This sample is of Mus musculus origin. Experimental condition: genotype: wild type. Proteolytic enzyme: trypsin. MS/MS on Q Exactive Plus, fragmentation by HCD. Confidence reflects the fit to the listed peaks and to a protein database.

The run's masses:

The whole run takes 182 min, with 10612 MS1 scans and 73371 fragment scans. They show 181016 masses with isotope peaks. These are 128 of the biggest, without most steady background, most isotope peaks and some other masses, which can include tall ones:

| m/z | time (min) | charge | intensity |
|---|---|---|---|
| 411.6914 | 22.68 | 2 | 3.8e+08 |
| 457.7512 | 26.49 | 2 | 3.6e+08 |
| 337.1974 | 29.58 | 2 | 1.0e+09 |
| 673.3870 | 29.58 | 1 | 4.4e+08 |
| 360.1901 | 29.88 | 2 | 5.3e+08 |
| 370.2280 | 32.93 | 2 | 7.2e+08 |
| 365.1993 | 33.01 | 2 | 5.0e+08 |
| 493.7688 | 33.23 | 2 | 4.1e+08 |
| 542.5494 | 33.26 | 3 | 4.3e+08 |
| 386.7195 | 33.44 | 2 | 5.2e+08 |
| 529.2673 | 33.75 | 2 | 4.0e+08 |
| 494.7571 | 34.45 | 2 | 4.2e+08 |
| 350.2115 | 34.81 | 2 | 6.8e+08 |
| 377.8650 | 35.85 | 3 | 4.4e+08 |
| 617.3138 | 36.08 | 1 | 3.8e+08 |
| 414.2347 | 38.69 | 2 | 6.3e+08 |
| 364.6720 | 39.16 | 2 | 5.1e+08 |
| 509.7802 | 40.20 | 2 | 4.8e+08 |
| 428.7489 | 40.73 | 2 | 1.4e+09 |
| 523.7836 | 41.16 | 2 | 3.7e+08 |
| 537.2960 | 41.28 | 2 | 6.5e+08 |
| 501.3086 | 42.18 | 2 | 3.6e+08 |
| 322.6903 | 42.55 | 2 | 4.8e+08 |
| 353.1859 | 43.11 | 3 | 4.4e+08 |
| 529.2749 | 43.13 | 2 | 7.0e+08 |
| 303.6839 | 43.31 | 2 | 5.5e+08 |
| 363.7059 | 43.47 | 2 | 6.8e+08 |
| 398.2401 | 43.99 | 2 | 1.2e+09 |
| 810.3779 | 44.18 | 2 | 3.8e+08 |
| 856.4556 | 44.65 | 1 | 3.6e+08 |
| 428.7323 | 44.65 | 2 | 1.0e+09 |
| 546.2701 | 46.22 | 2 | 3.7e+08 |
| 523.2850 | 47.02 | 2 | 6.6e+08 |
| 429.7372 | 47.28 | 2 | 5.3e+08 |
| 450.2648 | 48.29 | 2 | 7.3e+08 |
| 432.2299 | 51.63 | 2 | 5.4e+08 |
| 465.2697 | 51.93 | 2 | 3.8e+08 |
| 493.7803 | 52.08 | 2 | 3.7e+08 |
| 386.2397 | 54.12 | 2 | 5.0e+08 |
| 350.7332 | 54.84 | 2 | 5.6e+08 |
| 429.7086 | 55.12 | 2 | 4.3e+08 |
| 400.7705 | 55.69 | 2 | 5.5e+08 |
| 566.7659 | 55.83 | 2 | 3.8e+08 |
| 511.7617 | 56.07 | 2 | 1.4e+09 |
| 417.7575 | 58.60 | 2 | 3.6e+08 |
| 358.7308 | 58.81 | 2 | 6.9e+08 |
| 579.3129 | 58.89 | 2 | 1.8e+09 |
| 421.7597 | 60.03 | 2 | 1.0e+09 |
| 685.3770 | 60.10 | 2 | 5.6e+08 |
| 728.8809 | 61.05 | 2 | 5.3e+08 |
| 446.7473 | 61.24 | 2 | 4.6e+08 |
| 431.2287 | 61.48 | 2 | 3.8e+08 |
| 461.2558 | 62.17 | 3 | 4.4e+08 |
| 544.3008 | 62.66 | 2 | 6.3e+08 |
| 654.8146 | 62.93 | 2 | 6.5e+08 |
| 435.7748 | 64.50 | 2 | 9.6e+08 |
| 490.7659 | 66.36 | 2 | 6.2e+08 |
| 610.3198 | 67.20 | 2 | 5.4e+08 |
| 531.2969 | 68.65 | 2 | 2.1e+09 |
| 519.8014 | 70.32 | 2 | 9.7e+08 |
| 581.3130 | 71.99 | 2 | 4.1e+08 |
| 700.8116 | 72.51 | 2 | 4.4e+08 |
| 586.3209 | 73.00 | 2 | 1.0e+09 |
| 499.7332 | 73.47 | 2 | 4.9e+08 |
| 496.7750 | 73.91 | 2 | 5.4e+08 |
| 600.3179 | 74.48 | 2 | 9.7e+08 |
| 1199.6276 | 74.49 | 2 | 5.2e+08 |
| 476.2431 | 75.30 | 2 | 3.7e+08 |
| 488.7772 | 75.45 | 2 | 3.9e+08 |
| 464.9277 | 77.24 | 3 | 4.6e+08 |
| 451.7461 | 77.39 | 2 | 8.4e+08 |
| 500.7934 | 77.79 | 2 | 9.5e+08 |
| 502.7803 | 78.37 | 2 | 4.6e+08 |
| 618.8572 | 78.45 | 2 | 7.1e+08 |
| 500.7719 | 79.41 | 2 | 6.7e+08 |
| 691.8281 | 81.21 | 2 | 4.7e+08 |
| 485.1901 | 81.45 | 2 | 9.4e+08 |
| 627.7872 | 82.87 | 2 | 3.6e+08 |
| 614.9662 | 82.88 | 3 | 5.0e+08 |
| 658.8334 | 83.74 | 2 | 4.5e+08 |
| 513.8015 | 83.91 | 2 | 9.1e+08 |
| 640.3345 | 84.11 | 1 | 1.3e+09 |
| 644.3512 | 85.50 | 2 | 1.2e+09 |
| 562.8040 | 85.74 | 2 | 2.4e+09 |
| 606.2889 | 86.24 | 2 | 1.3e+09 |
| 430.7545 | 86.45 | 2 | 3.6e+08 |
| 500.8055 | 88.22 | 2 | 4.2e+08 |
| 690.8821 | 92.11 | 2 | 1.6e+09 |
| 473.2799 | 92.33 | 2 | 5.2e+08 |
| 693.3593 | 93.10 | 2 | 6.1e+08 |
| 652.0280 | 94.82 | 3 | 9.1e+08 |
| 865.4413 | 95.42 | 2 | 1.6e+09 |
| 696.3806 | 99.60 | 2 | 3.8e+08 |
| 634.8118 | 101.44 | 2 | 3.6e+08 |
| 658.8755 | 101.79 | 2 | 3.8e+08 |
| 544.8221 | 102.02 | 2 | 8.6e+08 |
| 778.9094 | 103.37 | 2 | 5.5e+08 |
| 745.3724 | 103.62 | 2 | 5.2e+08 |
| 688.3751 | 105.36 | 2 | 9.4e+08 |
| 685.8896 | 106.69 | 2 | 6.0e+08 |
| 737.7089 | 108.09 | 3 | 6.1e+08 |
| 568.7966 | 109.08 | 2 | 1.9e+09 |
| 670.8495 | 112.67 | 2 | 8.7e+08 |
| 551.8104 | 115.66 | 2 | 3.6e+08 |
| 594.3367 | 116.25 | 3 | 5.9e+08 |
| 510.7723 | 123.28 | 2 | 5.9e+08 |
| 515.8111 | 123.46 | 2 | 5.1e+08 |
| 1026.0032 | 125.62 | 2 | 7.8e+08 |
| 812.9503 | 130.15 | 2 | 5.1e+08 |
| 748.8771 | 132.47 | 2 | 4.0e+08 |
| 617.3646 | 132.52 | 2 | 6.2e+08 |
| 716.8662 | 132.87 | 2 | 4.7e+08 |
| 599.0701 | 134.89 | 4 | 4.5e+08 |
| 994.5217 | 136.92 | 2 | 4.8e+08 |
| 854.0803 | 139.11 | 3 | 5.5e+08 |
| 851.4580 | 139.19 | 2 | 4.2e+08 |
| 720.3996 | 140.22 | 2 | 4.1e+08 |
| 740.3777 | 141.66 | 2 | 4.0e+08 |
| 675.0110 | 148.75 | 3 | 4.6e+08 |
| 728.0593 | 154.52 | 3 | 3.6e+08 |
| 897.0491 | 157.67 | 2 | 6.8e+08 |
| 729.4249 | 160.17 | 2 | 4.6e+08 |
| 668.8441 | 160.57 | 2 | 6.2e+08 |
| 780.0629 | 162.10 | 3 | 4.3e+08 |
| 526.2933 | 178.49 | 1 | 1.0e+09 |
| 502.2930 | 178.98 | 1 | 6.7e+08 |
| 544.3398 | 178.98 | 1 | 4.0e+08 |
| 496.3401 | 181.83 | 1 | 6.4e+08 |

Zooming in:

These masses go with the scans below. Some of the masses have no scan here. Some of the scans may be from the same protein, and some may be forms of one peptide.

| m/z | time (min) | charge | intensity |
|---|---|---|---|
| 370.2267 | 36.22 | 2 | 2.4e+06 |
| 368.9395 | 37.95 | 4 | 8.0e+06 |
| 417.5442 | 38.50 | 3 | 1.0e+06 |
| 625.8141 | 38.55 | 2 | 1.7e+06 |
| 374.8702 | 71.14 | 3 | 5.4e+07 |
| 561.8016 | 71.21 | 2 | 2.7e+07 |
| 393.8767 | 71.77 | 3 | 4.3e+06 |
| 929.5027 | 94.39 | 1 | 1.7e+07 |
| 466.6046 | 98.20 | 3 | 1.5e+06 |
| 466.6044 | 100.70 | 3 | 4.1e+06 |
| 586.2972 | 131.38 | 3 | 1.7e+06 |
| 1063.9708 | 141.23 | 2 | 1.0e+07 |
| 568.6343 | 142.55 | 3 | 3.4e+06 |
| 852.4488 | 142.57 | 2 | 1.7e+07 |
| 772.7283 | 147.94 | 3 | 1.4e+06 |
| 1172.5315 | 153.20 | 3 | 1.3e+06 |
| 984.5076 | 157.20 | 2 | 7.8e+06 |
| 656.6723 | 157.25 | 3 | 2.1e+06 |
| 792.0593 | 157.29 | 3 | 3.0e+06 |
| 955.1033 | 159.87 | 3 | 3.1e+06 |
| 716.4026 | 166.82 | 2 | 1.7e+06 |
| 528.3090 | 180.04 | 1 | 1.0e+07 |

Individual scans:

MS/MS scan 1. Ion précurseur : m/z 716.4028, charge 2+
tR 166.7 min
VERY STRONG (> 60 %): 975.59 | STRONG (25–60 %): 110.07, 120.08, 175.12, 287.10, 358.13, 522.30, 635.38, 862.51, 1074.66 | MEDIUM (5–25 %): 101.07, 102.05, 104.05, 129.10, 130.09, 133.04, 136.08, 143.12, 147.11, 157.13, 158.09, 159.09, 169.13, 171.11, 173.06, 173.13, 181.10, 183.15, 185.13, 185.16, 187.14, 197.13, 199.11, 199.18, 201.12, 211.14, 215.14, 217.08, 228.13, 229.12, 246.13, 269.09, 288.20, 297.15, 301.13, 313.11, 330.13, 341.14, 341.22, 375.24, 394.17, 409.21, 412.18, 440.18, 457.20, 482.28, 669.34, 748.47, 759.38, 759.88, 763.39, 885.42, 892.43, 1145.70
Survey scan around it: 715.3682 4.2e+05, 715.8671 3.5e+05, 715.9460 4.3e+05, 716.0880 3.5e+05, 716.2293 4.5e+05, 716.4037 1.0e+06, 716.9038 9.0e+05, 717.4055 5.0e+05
Proposed peptides: {"DGNAVLNLLFSLR": 0.99}
Protein: Tyrosine 3-monooxygenase (Th, P24529)
Peak annotations: 120.08 -> Imm-F, 143.12 -> internal-AV-CO, 158.09 -> y1-NH3, 171.11 -> internal-AV, 173.06 -> b2, 173.13 -> internal-SL-CO, 175.12 -> y1, 201.12 -> internal-SL, 228.13 -> internal-LN, 269.09 -> b3-H2O, 287.10 -> b3, 288.20 -> y2, 341.22 -> internal-LNL, 358.13 -> b4, 375.24 -> y3, 440.18 -> b5-NH3, 457.20 -> b5, 522.30 -> y4, 635.38 -> y5, 748.47 -> y6, 862.51 -> y7, 975.59 -> y8, 1074.66 -> y9, 1145.70 -> y10

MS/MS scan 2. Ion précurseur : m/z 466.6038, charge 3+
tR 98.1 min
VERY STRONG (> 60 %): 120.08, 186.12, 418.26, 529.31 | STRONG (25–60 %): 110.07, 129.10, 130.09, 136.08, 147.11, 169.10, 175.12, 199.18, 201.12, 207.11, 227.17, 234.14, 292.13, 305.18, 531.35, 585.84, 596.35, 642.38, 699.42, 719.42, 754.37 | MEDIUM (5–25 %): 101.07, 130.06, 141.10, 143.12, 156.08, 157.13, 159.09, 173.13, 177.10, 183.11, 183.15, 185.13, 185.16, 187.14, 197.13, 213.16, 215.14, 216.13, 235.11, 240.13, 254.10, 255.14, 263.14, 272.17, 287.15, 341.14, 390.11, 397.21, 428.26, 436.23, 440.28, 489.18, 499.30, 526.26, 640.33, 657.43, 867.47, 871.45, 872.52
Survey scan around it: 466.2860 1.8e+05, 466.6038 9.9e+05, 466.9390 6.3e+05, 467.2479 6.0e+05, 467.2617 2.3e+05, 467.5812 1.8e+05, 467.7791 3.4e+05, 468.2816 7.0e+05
Proposed peptides: {"[Carbamidomethyl]-DLKPENLLLASK": 0.45, "DLK[Carbamidomethyl]PENLLLASK": 0.25, "something unlisted": 0.30}
Protein: Calcium/calmodulin-dependent protein kinase type II subunit alpha (Camk2a, P11798) (or a close relative), if the peptide is right
Peak annotations (top candidate): 129.10 -> y1-H2O, 130.09 -> y1-NH3, 147.11 -> y1, 201.12 -> y4-NH3²⁺, 216.13 -> y2-H2O, 234.14 -> y2, 305.18 -> y3, 341.14 -> internal-PEN, 397.21 -> b3-NH3, 418.26 -> y4, 531.35 -> y5, 640.33 -> b5, 754.37 -> b6

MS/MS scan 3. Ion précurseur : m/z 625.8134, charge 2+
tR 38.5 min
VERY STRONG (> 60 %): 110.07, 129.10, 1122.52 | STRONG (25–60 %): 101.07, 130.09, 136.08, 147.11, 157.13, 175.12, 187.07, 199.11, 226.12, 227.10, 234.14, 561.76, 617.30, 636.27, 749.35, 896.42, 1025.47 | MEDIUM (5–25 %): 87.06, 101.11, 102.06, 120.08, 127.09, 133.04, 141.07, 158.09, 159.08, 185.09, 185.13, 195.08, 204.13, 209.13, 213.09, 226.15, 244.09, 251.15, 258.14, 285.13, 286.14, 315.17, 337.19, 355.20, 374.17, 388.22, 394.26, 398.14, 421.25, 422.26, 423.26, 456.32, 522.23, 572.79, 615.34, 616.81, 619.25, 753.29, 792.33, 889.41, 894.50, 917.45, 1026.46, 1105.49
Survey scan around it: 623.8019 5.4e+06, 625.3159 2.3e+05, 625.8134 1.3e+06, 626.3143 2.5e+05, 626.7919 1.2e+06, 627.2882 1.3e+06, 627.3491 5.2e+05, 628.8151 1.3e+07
Proposed peptides: {"KPEFINC[Carbamidomethyl]QSK": 0.99}
Protein: Syntaxin-binding protein 6 (Stxbp6, Q8R3T5)
Peak annotations: 87.06 -> Imm-N, 101.07 -> Imm-Q, 101.11 -> a1, 102.06 -> Imm-E, 120.08 -> Imm-F, 129.10 -> y1-H2O, 130.09 -> y1-NH3, 133.04 -> Imm-C(cam), 147.11 -> y1, 209.13 -> b2-NH3, 226.15 -> b2, 234.14 -> y2, 337.19 -> b3-H2O, 355.20 -> b3, 374.17 -> internal-PEF, 522.23 -> y4, 561.76 -> y9²⁺, 615.34 -> b5, 616.81 -> p-H2O²⁺, 617.30 -> p-NH3²⁺, 619.25 -> y5-NH3, 636.27 -> y5, 749.35 -> y6, 896.42 -> y7, 1025.47 -> y8, 1105.49 -> y9-NH3, 1122.52 -> y9

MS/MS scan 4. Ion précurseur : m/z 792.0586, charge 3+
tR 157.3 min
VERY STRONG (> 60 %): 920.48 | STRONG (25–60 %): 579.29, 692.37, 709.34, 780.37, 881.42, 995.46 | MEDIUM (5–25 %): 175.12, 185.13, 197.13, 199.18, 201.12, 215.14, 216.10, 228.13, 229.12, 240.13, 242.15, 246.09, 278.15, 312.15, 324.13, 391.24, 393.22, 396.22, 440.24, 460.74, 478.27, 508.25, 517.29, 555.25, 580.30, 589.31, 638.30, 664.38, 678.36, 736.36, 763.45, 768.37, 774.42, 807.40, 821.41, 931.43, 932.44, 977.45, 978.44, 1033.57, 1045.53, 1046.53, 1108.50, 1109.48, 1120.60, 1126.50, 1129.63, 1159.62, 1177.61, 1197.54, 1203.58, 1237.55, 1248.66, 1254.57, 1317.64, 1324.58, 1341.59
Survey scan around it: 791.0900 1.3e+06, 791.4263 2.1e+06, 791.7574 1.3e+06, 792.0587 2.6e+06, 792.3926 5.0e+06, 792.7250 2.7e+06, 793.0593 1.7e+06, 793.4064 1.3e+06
Proposed peptides: {"LAAHDALVELSGAMNTAAC[Carbamidomethyl]SLMK": 0.99}
Protein: Fumarate hydratase, mitochondrial (Fh, P97807)
Peak annotations: 185.13 -> b2, 201.12 -> internal-LS, 216.10 -> internal-NT, 229.12 -> internal-VE, 246.09 -> internal-MN, 278.15 -> y2, 324.13 -> internal-AHD, 391.24 -> y3, 393.22 -> b4, 396.22 -> b8²⁺, 460.74 -> b9²⁺, 478.27 -> y4, 508.25 -> b5, 517.29 -> b10²⁺, 579.29 -> b6, 589.31 -> b12²⁺, 638.30 -> y5, 664.38 -> a7, 692.37 -> b7, 709.34 -> y6, 780.37 -> y7, 881.42 -> y8, 920.48 -> b9, 977.45 -> y9-H2O, 978.44 -> y9-NH3, 995.46 -> y9, 1033.57 -> b10, 1108.50 -> y10-H2O, 1109.48 -> y10-NH3, 1120.60 -> b11, 1126.50 -> y10, 1159.62 -> b12-H2O, 1177.61 -> b12, 1197.54 -> y11, 1237.55 -> y12-NH3, 1248.66 -> b13, 1254.57 -> y12, 1341.59 -> y13

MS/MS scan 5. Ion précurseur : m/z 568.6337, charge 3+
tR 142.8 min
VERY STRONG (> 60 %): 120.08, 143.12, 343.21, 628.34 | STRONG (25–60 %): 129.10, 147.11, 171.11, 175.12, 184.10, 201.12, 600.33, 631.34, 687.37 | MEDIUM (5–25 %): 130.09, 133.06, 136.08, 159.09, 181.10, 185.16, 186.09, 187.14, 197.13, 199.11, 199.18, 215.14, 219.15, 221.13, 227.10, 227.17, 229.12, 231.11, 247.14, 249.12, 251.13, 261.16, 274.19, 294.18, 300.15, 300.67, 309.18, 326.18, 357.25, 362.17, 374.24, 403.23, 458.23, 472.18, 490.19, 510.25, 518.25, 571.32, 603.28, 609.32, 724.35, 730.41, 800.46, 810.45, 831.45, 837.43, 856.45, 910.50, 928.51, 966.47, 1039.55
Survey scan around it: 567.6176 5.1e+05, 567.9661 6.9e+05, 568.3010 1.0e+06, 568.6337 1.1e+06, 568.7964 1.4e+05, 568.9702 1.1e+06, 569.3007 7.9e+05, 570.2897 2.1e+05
Proposed peptides: {"N[Deamidated]C[Carbamidomethyl]TLLLSTLSPELGGK": 0.98}
Protein: Myelin-associated glycoprotein (Mag, P20917)
Peak annotations: 129.10 -> y1-H2O, 130.09 -> y1-NH3, 147.11 -> y1, 261.16 -> y3, 300.67 -> y6²⁺, 374.24 -> y4, 472.18 -> b4-H2O, 490.19 -> b4, 600.33 -> y6, 603.28 -> b5, 687.37 -> y7

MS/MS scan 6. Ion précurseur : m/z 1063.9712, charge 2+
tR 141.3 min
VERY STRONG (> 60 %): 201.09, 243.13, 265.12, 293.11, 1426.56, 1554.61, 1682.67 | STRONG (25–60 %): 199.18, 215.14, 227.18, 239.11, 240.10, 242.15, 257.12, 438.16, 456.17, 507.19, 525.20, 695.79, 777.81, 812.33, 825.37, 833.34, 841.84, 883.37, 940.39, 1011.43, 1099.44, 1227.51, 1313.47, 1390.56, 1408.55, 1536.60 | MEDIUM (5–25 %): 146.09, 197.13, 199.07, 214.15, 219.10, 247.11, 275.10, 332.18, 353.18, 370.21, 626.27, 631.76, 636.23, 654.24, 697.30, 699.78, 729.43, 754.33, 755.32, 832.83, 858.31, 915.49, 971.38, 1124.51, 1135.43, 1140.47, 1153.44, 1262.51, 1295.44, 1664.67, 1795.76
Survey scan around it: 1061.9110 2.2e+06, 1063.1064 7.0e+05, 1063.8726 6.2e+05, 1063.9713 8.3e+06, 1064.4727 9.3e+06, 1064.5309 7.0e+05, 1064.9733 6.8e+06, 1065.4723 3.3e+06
Proposed peptides: {"EYYSEADASHC[Carbamidomethyl]IQQILEA": 0.99}
Protein: Calcium/calmodulin-dependent protein kinase type II subunit alpha (Camk2a, P11798) (or a close relative)
Peak annotations: 199.18 -> internal-IL-CO, 201.09 -> y2-H2O, 214.15 -> internal-IQ-CO, 215.14 -> internal-LE-CO, 219.10 -> y2, 227.18 -> internal-IL, 242.15 -> internal-IQ, 243.13 -> internal-LE, 257.12 -> internal-QQ, 265.12 -> a2, 275.10 -> b2-H2O, 293.11 -> b2, 332.18 -> y3, 370.21 -> internal-IQQ, 438.16 -> b3-H2O, 456.17 -> b3, 525.20 -> b4-H2O, 654.24 -> b5-H2O, 777.81 -> b13²⁺, 832.83 -> b14-H2O²⁺, 833.34 -> b14-NH3²⁺, 841.84 -> b14²⁺, 858.31 -> b7, 1135.43 -> b10-H2O, 1153.44 -> b10, 1313.47 -> b11, 1408.55 -> b12-H2O, 1426.56 -> b12, 1536.60 -> b13-H2O, 1554.61 -> b13, 1664.67 -> b14-H2O, 1682.67 -> b14, 1795.76 -> b15

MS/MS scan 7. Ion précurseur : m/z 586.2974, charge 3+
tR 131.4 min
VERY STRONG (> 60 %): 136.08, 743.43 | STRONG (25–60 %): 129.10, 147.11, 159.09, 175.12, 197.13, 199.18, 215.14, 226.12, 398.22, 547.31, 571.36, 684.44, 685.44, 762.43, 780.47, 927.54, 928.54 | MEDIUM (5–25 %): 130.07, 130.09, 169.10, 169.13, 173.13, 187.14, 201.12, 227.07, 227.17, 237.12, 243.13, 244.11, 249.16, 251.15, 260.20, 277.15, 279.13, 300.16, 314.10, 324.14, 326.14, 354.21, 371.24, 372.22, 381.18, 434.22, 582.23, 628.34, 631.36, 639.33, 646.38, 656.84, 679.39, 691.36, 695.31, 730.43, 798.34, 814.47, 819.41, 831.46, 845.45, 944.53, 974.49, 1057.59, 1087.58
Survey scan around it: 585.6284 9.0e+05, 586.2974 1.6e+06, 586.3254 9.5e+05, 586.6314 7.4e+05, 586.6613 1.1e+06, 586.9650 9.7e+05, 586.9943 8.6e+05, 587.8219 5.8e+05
Proposed peptides: {"EDSIPQLEDVSHFLK": 0.90}
Protein: Tyrosine 3-monooxygenase (Th, P24529)
Peak annotations: 129.10 -> y1-H2O, 130.09 -> y1-NH3, 147.11 -> y1, 227.07 -> b2-H2O, 260.20 -> y2, 314.10 -> b3-H2O, 631.36 -> y5, 656.84 -> y11²⁺, 730.43 -> y6, 845.45 -> y7, 974.49 -> y8, 1087.58 -> y9
Another precursor seems to contribute: IHFPLATYAPVISAEK (3+, m/z 586.33): 251.15 -> b2, 398.22 -> b3, 434.22 -> y4, 547.31 -> y5, 646.38 -> y6, 679.39 -> b6, 743.43 -> y7, 814.47 -> y8

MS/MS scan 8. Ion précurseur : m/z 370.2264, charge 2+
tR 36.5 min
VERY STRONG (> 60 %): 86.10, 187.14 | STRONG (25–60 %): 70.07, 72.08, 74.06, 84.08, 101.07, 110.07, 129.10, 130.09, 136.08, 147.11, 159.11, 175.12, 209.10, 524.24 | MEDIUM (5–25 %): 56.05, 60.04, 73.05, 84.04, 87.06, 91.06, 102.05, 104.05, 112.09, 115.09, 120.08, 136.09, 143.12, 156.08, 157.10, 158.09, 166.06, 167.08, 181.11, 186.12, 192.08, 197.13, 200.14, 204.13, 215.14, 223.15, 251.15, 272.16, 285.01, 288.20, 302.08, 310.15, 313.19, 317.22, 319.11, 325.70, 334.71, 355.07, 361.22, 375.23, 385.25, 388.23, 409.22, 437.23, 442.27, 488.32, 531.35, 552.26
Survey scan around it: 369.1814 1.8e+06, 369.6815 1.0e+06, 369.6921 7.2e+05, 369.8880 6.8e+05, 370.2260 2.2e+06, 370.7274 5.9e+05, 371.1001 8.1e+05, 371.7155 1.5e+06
Proposed peptides: {"LSHAALK": 0.45, "something unlisted": 0.55}
Protein: Phosphatase and actin regulator 4 (Phactr4, Q501J7), if the peptide is right
Peak annotations: 60.04 -> Imm-S, 84.08 -> Imm-K-NH3, 86.10 -> Imm-L/I, 110.07 -> Imm-H, 129.10 -> y1-H2O, 130.09 -> y1-NH3, 147.11 -> y1, 361.22 -> p-H2O²⁺, 409.22 -> b4

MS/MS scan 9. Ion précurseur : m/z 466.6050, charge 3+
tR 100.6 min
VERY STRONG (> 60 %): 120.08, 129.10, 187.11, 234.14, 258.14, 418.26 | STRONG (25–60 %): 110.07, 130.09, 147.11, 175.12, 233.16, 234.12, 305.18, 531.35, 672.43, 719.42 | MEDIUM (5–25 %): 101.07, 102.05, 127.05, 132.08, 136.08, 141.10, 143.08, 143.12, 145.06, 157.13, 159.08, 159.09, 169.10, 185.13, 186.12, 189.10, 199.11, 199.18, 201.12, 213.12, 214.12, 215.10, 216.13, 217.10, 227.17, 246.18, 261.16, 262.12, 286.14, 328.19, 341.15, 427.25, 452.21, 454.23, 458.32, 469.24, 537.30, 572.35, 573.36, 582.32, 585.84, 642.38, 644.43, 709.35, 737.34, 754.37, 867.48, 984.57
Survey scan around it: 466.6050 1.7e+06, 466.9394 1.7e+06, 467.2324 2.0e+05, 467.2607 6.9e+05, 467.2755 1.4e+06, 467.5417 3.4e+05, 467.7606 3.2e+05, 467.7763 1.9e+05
Proposed peptides: {"[Carbamidomethyl]-DLKPENLLLASK": 0.60, "D[Carbamidomethyl]LKPENLLLASK": 0.05, "something unlisted": 0.35}
Protein: Calcium/calmodulin-dependent protein kinase type II subunit alpha (Camk2a, P11798) (or a close relative), if the peptide is right
Peak annotations (top candidate): 102.05 -> Imm-E, 129.10 -> y1-H2O, 130.09 -> y1-NH3, 145.06 -> a1, 147.11 -> y1, 199.11 -> b3-NH3²⁺, 201.12 -> y4-NH3²⁺, 216.13 -> y2-H2O, 234.14 -> y2, 258.14 -> a2, 286.14 -> b2, 305.18 -> y3, 341.15 -> internal-PEN, 418.26 -> y4, 454.23 -> internal-PENL, 469.24 -> internal-KPEN, 531.35 -> y5, 644.43 -> y6, 737.34 -> b6-NH3, 754.37 -> b6, 984.57 -> y9

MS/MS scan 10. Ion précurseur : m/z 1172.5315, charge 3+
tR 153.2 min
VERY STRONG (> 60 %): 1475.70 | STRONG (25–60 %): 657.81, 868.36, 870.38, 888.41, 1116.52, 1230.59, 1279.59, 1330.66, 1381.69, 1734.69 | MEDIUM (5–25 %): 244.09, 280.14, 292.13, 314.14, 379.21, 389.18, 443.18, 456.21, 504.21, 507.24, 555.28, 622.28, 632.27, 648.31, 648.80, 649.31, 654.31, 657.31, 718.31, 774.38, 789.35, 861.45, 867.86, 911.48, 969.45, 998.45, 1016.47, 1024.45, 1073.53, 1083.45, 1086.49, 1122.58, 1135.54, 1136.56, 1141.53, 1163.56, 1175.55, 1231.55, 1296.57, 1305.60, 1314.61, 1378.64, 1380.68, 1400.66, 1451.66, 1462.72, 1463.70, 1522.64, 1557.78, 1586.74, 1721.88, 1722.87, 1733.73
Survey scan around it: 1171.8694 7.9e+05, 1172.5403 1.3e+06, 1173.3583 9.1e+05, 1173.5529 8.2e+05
Proposed peptides: {"AFDPDTAAVQPYQDQ[Deamidated]TYQPVYFVSESFSDAK": 0.25, "AFDPDTAAVQPYQDQTYQPVYFVSESFSDAK as its M+1 isotope": 0.25, "AFDPDTAAVQPYQ[Deamidated]DQTYQPVYFVSESFSDAK": 0.25, "AFDPDTAAVQPYQDQTYQ[Deamidated]PVYFVSESFSDAK": 0.10}
Protein: Tyrosine 3-monooxygenase (Th, P24529)
Peak annotations (top candidate): 314.14 -> internal-PDT, 389.18 -> internal-QPY, 456.21 -> internal-PDTAA, 504.21 -> internal-PYQD, 555.28 -> internal-PDTAAV, 654.31 -> y6, 718.31 -> b7, 789.35 -> b8, 870.38 -> y8, 888.41 -> b9, 969.45 -> y9, 998.45 -> b10-H2O, 1016.47 -> b10, 1116.52 -> y10, 1279.59 -> y11, 1305.60 -> y22-H2O²⁺, 1378.64 -> y12, 1475.70 -> y13, 1586.74 -> y14-NH3

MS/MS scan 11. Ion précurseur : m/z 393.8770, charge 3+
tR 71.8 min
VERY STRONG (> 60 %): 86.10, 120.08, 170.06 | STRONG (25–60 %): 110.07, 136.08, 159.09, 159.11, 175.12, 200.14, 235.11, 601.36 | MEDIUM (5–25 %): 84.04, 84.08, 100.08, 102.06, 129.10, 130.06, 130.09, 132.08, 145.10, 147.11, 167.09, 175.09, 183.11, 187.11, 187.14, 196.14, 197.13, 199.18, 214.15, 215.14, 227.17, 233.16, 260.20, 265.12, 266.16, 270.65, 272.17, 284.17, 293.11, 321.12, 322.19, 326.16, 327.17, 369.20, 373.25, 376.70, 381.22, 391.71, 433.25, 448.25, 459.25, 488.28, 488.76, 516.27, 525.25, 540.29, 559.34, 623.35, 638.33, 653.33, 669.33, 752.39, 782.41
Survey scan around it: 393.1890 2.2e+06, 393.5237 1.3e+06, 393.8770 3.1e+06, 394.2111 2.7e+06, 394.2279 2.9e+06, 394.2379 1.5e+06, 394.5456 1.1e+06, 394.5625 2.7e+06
Proposed peptides: {"WQIVHFH[Carbamidomethyl]R": 0.75, "something unlisted": 0.25}
Protein: Calcium/calmodulin-dependent protein kinase type II subunit alpha (Camk2a, P11798), if the peptide is right
Peak annotations: 84.04 -> Imm-Q-NH3, 86.10 -> Imm-L/I, 110.07 -> Imm-H, 120.08 -> Imm-F, 159.09 -> Imm-W, 175.12 -> y1, 327.17 -> y4²⁺, 369.20 -> y2, 376.70 -> y5²⁺, 433.25 -> y6²⁺, 488.76 -> y7-NH3²⁺, 516.27 -> y3, 653.33 -> y4, 752.39 -> y5

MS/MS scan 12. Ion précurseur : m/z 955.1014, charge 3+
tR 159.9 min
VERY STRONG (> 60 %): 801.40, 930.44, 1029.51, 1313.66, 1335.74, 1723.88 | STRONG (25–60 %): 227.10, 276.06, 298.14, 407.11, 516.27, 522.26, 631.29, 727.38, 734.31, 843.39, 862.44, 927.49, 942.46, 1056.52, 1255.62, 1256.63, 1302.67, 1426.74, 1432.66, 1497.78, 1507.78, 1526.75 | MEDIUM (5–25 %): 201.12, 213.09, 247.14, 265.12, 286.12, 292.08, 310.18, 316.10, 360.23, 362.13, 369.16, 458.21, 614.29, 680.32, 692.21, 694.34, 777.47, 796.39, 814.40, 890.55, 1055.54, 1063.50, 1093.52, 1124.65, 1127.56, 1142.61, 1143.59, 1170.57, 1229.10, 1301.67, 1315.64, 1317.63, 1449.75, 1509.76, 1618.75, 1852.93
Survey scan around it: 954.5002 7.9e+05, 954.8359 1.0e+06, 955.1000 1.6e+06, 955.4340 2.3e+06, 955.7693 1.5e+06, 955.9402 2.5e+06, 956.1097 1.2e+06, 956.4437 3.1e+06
Proposed peptides: {"MC[Carbamidomethyl]DPGMTAFEPEALGNLVEGLDFH[Carbamidomethyl]R": 0.70, "something unlisted": 0.30}
Protein: Calcium/calmodulin-dependent protein kinase type II subunit alpha (Camk2a, P11798), if the peptide is right
Peak annotations: 213.09 -> internal-DP, 227.10 -> internal-EP, 276.06 -> internal-C[Carbamidomethyl]D, 286.12 -> internal-PGM, 292.08 -> b2, 298.14 -> internal-PEA, 407.11 -> b3, 516.27 -> y3, 631.29 -> y4, 692.21 -> b6, 801.40 -> y6, 862.44 -> y15²⁺, 930.44 -> y7, 1029.51 -> y8, 1229.10 -> y22²⁺, 1256.63 -> y10, 1313.66 -> y11, 1426.74 -> y12, 1497.78 -> y13, 1723.88 -> y15, 1852.93 -> y16

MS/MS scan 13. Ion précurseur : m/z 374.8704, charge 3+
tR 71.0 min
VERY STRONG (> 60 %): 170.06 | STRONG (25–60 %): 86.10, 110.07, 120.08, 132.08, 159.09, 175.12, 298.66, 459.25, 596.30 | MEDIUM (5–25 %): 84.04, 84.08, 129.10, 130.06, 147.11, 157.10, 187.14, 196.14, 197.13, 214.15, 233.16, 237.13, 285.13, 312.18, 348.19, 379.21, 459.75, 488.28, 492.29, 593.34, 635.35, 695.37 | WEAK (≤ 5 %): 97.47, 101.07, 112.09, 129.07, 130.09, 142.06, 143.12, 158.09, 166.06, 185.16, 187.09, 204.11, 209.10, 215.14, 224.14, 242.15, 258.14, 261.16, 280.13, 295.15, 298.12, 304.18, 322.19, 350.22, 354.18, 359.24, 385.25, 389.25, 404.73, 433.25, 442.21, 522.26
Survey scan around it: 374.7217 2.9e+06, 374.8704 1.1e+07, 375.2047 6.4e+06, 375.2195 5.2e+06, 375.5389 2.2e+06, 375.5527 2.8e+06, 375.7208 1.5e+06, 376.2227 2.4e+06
Proposed peptides: {"WQIVHFHR": 0.99}
Protein: Calcium/calmodulin-dependent protein kinase type II subunit alpha (Camk2a, P11798)
Peak annotations: 84.04 -> Imm-Q-NH3, 86.10 -> Imm-L/I, 101.07 -> Imm-Q, 110.07 -> Imm-H, 112.09 -> Imm-R-NH3, 120.08 -> Imm-F, 158.09 -> y1-NH3, 159.09 -> Imm-W, 175.12 -> y1, 214.15 -> internal-QI-CO, 237.13 -> internal-VH, 242.15 -> internal-QI, 285.13 -> internal-HF, 295.15 -> y2-NH3, 298.12 -> b2-NH3, 298.66 -> y4²⁺, 312.18 -> y2, 348.19 -> y5²⁺, 350.22 -> internal-IVH, 404.73 -> y6²⁺, 442.21 -> y3-NH3, 459.25 -> y3, 596.30 -> y4, 695.37 -> y5

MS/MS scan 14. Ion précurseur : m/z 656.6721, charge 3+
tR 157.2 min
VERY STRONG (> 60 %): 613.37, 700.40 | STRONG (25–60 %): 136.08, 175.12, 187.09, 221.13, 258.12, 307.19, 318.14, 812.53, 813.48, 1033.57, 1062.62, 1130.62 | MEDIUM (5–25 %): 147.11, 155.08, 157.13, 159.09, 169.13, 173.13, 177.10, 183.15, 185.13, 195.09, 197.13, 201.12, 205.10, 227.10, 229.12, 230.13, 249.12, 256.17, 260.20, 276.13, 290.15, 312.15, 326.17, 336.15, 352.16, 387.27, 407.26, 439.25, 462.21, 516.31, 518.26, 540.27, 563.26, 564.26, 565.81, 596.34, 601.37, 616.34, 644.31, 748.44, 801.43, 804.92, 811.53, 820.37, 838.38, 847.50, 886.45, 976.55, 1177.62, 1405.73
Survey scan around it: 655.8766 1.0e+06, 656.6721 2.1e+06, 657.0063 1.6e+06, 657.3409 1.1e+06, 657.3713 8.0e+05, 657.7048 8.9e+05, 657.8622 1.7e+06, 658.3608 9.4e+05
Proposed peptides: {"AWFGFAGTPGYLSPEVLR": 0.99}
Protein: Calcium/calmodulin-dependent protein kinase type II subunit alpha (Camk2a, P11798) (or a close relative)
Peak annotations: 136.08 -> Imm-Y, 155.08 -> internal-PG, 159.09 -> Imm-W, 173.13 -> internal-LS-CO, 175.12 -> y1, 177.10 -> internal-FG-CO, 201.12 -> internal-LS, 205.10 -> internal-FG, 227.10 -> internal-PE, 229.12 -> internal-EV, 230.13 -> a2, 258.12 -> b2, 276.13 -> internal-GFA, 307.19 -> y5²⁺, 318.14 -> internal-PGY, 326.17 -> internal-PEV, 352.16 -> internal-FGF, 387.27 -> y3, 439.25 -> internal-PEVL, 462.21 -> b4, 516.31 -> y4, 518.26 -> internal-PGYLS, 565.81 -> y10²⁺, 596.34 -> y5-NH3, 613.37 -> y5, 616.34 -> y11²⁺, 700.40 -> y6, 813.48 -> y7, 820.37 -> b8-H2O, 838.38 -> b8, 976.55 -> y8, 1033.57 -> y9, 1130.62 -> y10

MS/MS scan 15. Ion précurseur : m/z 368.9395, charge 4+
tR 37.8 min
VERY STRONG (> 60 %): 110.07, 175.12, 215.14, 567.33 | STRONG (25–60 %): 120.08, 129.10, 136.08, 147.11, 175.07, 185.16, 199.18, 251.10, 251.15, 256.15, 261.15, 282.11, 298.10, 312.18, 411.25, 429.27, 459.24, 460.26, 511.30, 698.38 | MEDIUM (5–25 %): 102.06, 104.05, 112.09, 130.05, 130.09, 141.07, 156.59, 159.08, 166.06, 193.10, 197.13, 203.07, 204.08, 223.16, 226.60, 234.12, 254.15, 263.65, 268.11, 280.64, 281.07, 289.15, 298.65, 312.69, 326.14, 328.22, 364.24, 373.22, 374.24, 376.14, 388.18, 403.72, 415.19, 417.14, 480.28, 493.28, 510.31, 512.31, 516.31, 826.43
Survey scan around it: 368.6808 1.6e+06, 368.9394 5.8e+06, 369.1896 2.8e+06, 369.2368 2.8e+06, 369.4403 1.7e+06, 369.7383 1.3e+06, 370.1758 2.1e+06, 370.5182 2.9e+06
Proposed peptides: {"VLHC[Carbamidomethyl]HQMGVVHR": 0.99}
Protein: Calcium/calmodulin-dependent protein kinase type II subunit alpha (Camk2a, P11798) (or a close relative)
Peak annotations: 104.05 -> Imm-M, 110.07 -> Imm-H, 112.09 -> Imm-R-NH3, 156.59 -> y2²⁺, 175.12 -> y1, 185.16 -> a2, 312.18 -> y2, 388.18 -> b6²⁺, 411.25 -> y3, 493.28 -> y4-NH3, 510.31 -> y4, 567.33 -> y5, 698.38 -> y6, 826.43 -> y7

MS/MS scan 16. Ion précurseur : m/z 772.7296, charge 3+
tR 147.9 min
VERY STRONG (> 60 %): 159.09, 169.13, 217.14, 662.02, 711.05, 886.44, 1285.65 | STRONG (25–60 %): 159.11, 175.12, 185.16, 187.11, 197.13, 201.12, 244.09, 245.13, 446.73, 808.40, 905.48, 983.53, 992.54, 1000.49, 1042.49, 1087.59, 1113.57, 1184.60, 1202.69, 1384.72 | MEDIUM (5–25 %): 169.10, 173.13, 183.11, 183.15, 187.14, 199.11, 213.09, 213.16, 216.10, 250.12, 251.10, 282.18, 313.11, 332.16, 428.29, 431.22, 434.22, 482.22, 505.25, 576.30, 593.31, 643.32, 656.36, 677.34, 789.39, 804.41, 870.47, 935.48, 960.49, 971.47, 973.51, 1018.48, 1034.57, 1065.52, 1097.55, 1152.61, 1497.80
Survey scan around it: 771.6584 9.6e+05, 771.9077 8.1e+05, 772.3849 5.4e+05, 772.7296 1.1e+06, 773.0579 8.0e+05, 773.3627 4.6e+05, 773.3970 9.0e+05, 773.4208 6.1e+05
Proposed peptides: {"LMNESLMLVTALNPH[Carbamidomethyl]IGYDK": 0.60, "LMNESLMLVTALNPHIGYDK[Carbamidomethyl]": 0.10, "something unlisted": 0.30}
Protein: Fumarate hydratase, mitochondrial (Fh, P97807), if the peptide is right
Peak annotations (top candidate): 217.14 -> a2, 245.13 -> b2, 332.16 -> internal-SLM, 482.22 -> y4, 643.32 -> y11²⁺, 789.39 -> y6, 886.44 -> y7, 1000.49 -> y8, 1113.57 -> y9, 1184.60 -> y10, 1285.65 -> y11, 1384.72 -> y12, 1497.80 -> y13

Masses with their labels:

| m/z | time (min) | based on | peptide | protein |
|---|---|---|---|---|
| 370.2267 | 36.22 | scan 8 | LSHAALK (only a guess) | Phactr4, if the peptide is right |
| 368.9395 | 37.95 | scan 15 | VLHC[Carbamidomethyl]HQMGVVHR | Camk2a (or a close relative) |
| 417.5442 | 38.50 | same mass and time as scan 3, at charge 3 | KPEFINC[Carbamidomethyl]QSK | Stxbp6 |
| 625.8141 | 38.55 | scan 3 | KPEFINC[Carbamidomethyl]QSK | Stxbp6 |
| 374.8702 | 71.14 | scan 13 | WQIVHFHR | Camk2a |
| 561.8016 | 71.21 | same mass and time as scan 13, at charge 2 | WQIVHFHR | Camk2a |
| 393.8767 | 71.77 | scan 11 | WQIVHFH[Carbamidomethyl]R (uncertain) | Camk2a, if the peptide is right |
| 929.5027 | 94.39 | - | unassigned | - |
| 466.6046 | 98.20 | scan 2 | [Carbamidomethyl]-DLKPENLLLASK (only a guess) | Camk2a (or a close relative), if the peptide is right |
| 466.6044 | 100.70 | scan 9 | [Carbamidomethyl]-DLKPENLLLASK (uncertain) | Camk2a (or a close relative), if the peptide is right |
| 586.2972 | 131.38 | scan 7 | EDSIPQLEDVSHFLK | Th |
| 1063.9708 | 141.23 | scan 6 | EYYSEADASHC[Carbamidomethyl]IQQILEA | Camk2a (or a close relative) |
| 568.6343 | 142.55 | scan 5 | N[Deamidated]C[Carbamidomethyl]TLLLSTLSPELGGK | Mag |
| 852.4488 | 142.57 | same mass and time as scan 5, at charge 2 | N[Deamidated]C[Carbamidomethyl]TLLLSTLSPELGGK | Mag |
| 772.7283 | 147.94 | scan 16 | LMNESLMLVTALNPH[Carbamidomethyl]IGYDK (uncertain) | Fh, if the peptide is right |
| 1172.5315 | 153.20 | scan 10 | AFDPDTAAVQPYQDQ[Deamidated]TYQPVYFVSESFSDAK (uncertain) | Th |
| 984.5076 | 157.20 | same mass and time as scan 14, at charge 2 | AWFGFAGTPGYLSPEVLR | Camk2a (or a close relative) |
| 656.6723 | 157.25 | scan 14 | AWFGFAGTPGYLSPEVLR | Camk2a (or a close relative) |
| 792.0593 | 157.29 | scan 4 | LAAHDALVELSGAMNTAAC[Carbamidomethyl]SLMK | Fh |
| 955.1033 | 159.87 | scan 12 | MC[Carbamidomethyl]DPGMTAFEPEALGNLVEGLDFH[Carbamidomethyl]R (uncertain) | Camk2a, if the peptide is right |
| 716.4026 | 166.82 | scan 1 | DGNAVLNLLFSLR | Th |
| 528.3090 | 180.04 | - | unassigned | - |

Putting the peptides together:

- Scans 1, 7 and 10: 3 peptides of Tyrosine 3-monooxygenase (Th, P24529). These scans cover residues 78-90, 267-281 and 412-442 of its 498 residues.
- Scans 6, 13, 14 and 15: 4 peptides of Calcium/calmodulin-dependent protein kinase type II subunit alpha (Camk2a, P11798). These scans cover residues 105-134, 169-186 and 462-469 of its 478 residues. 3 of the peptides could also come from a close relative. Scans 2, 9, 11 and 12 may belong here too.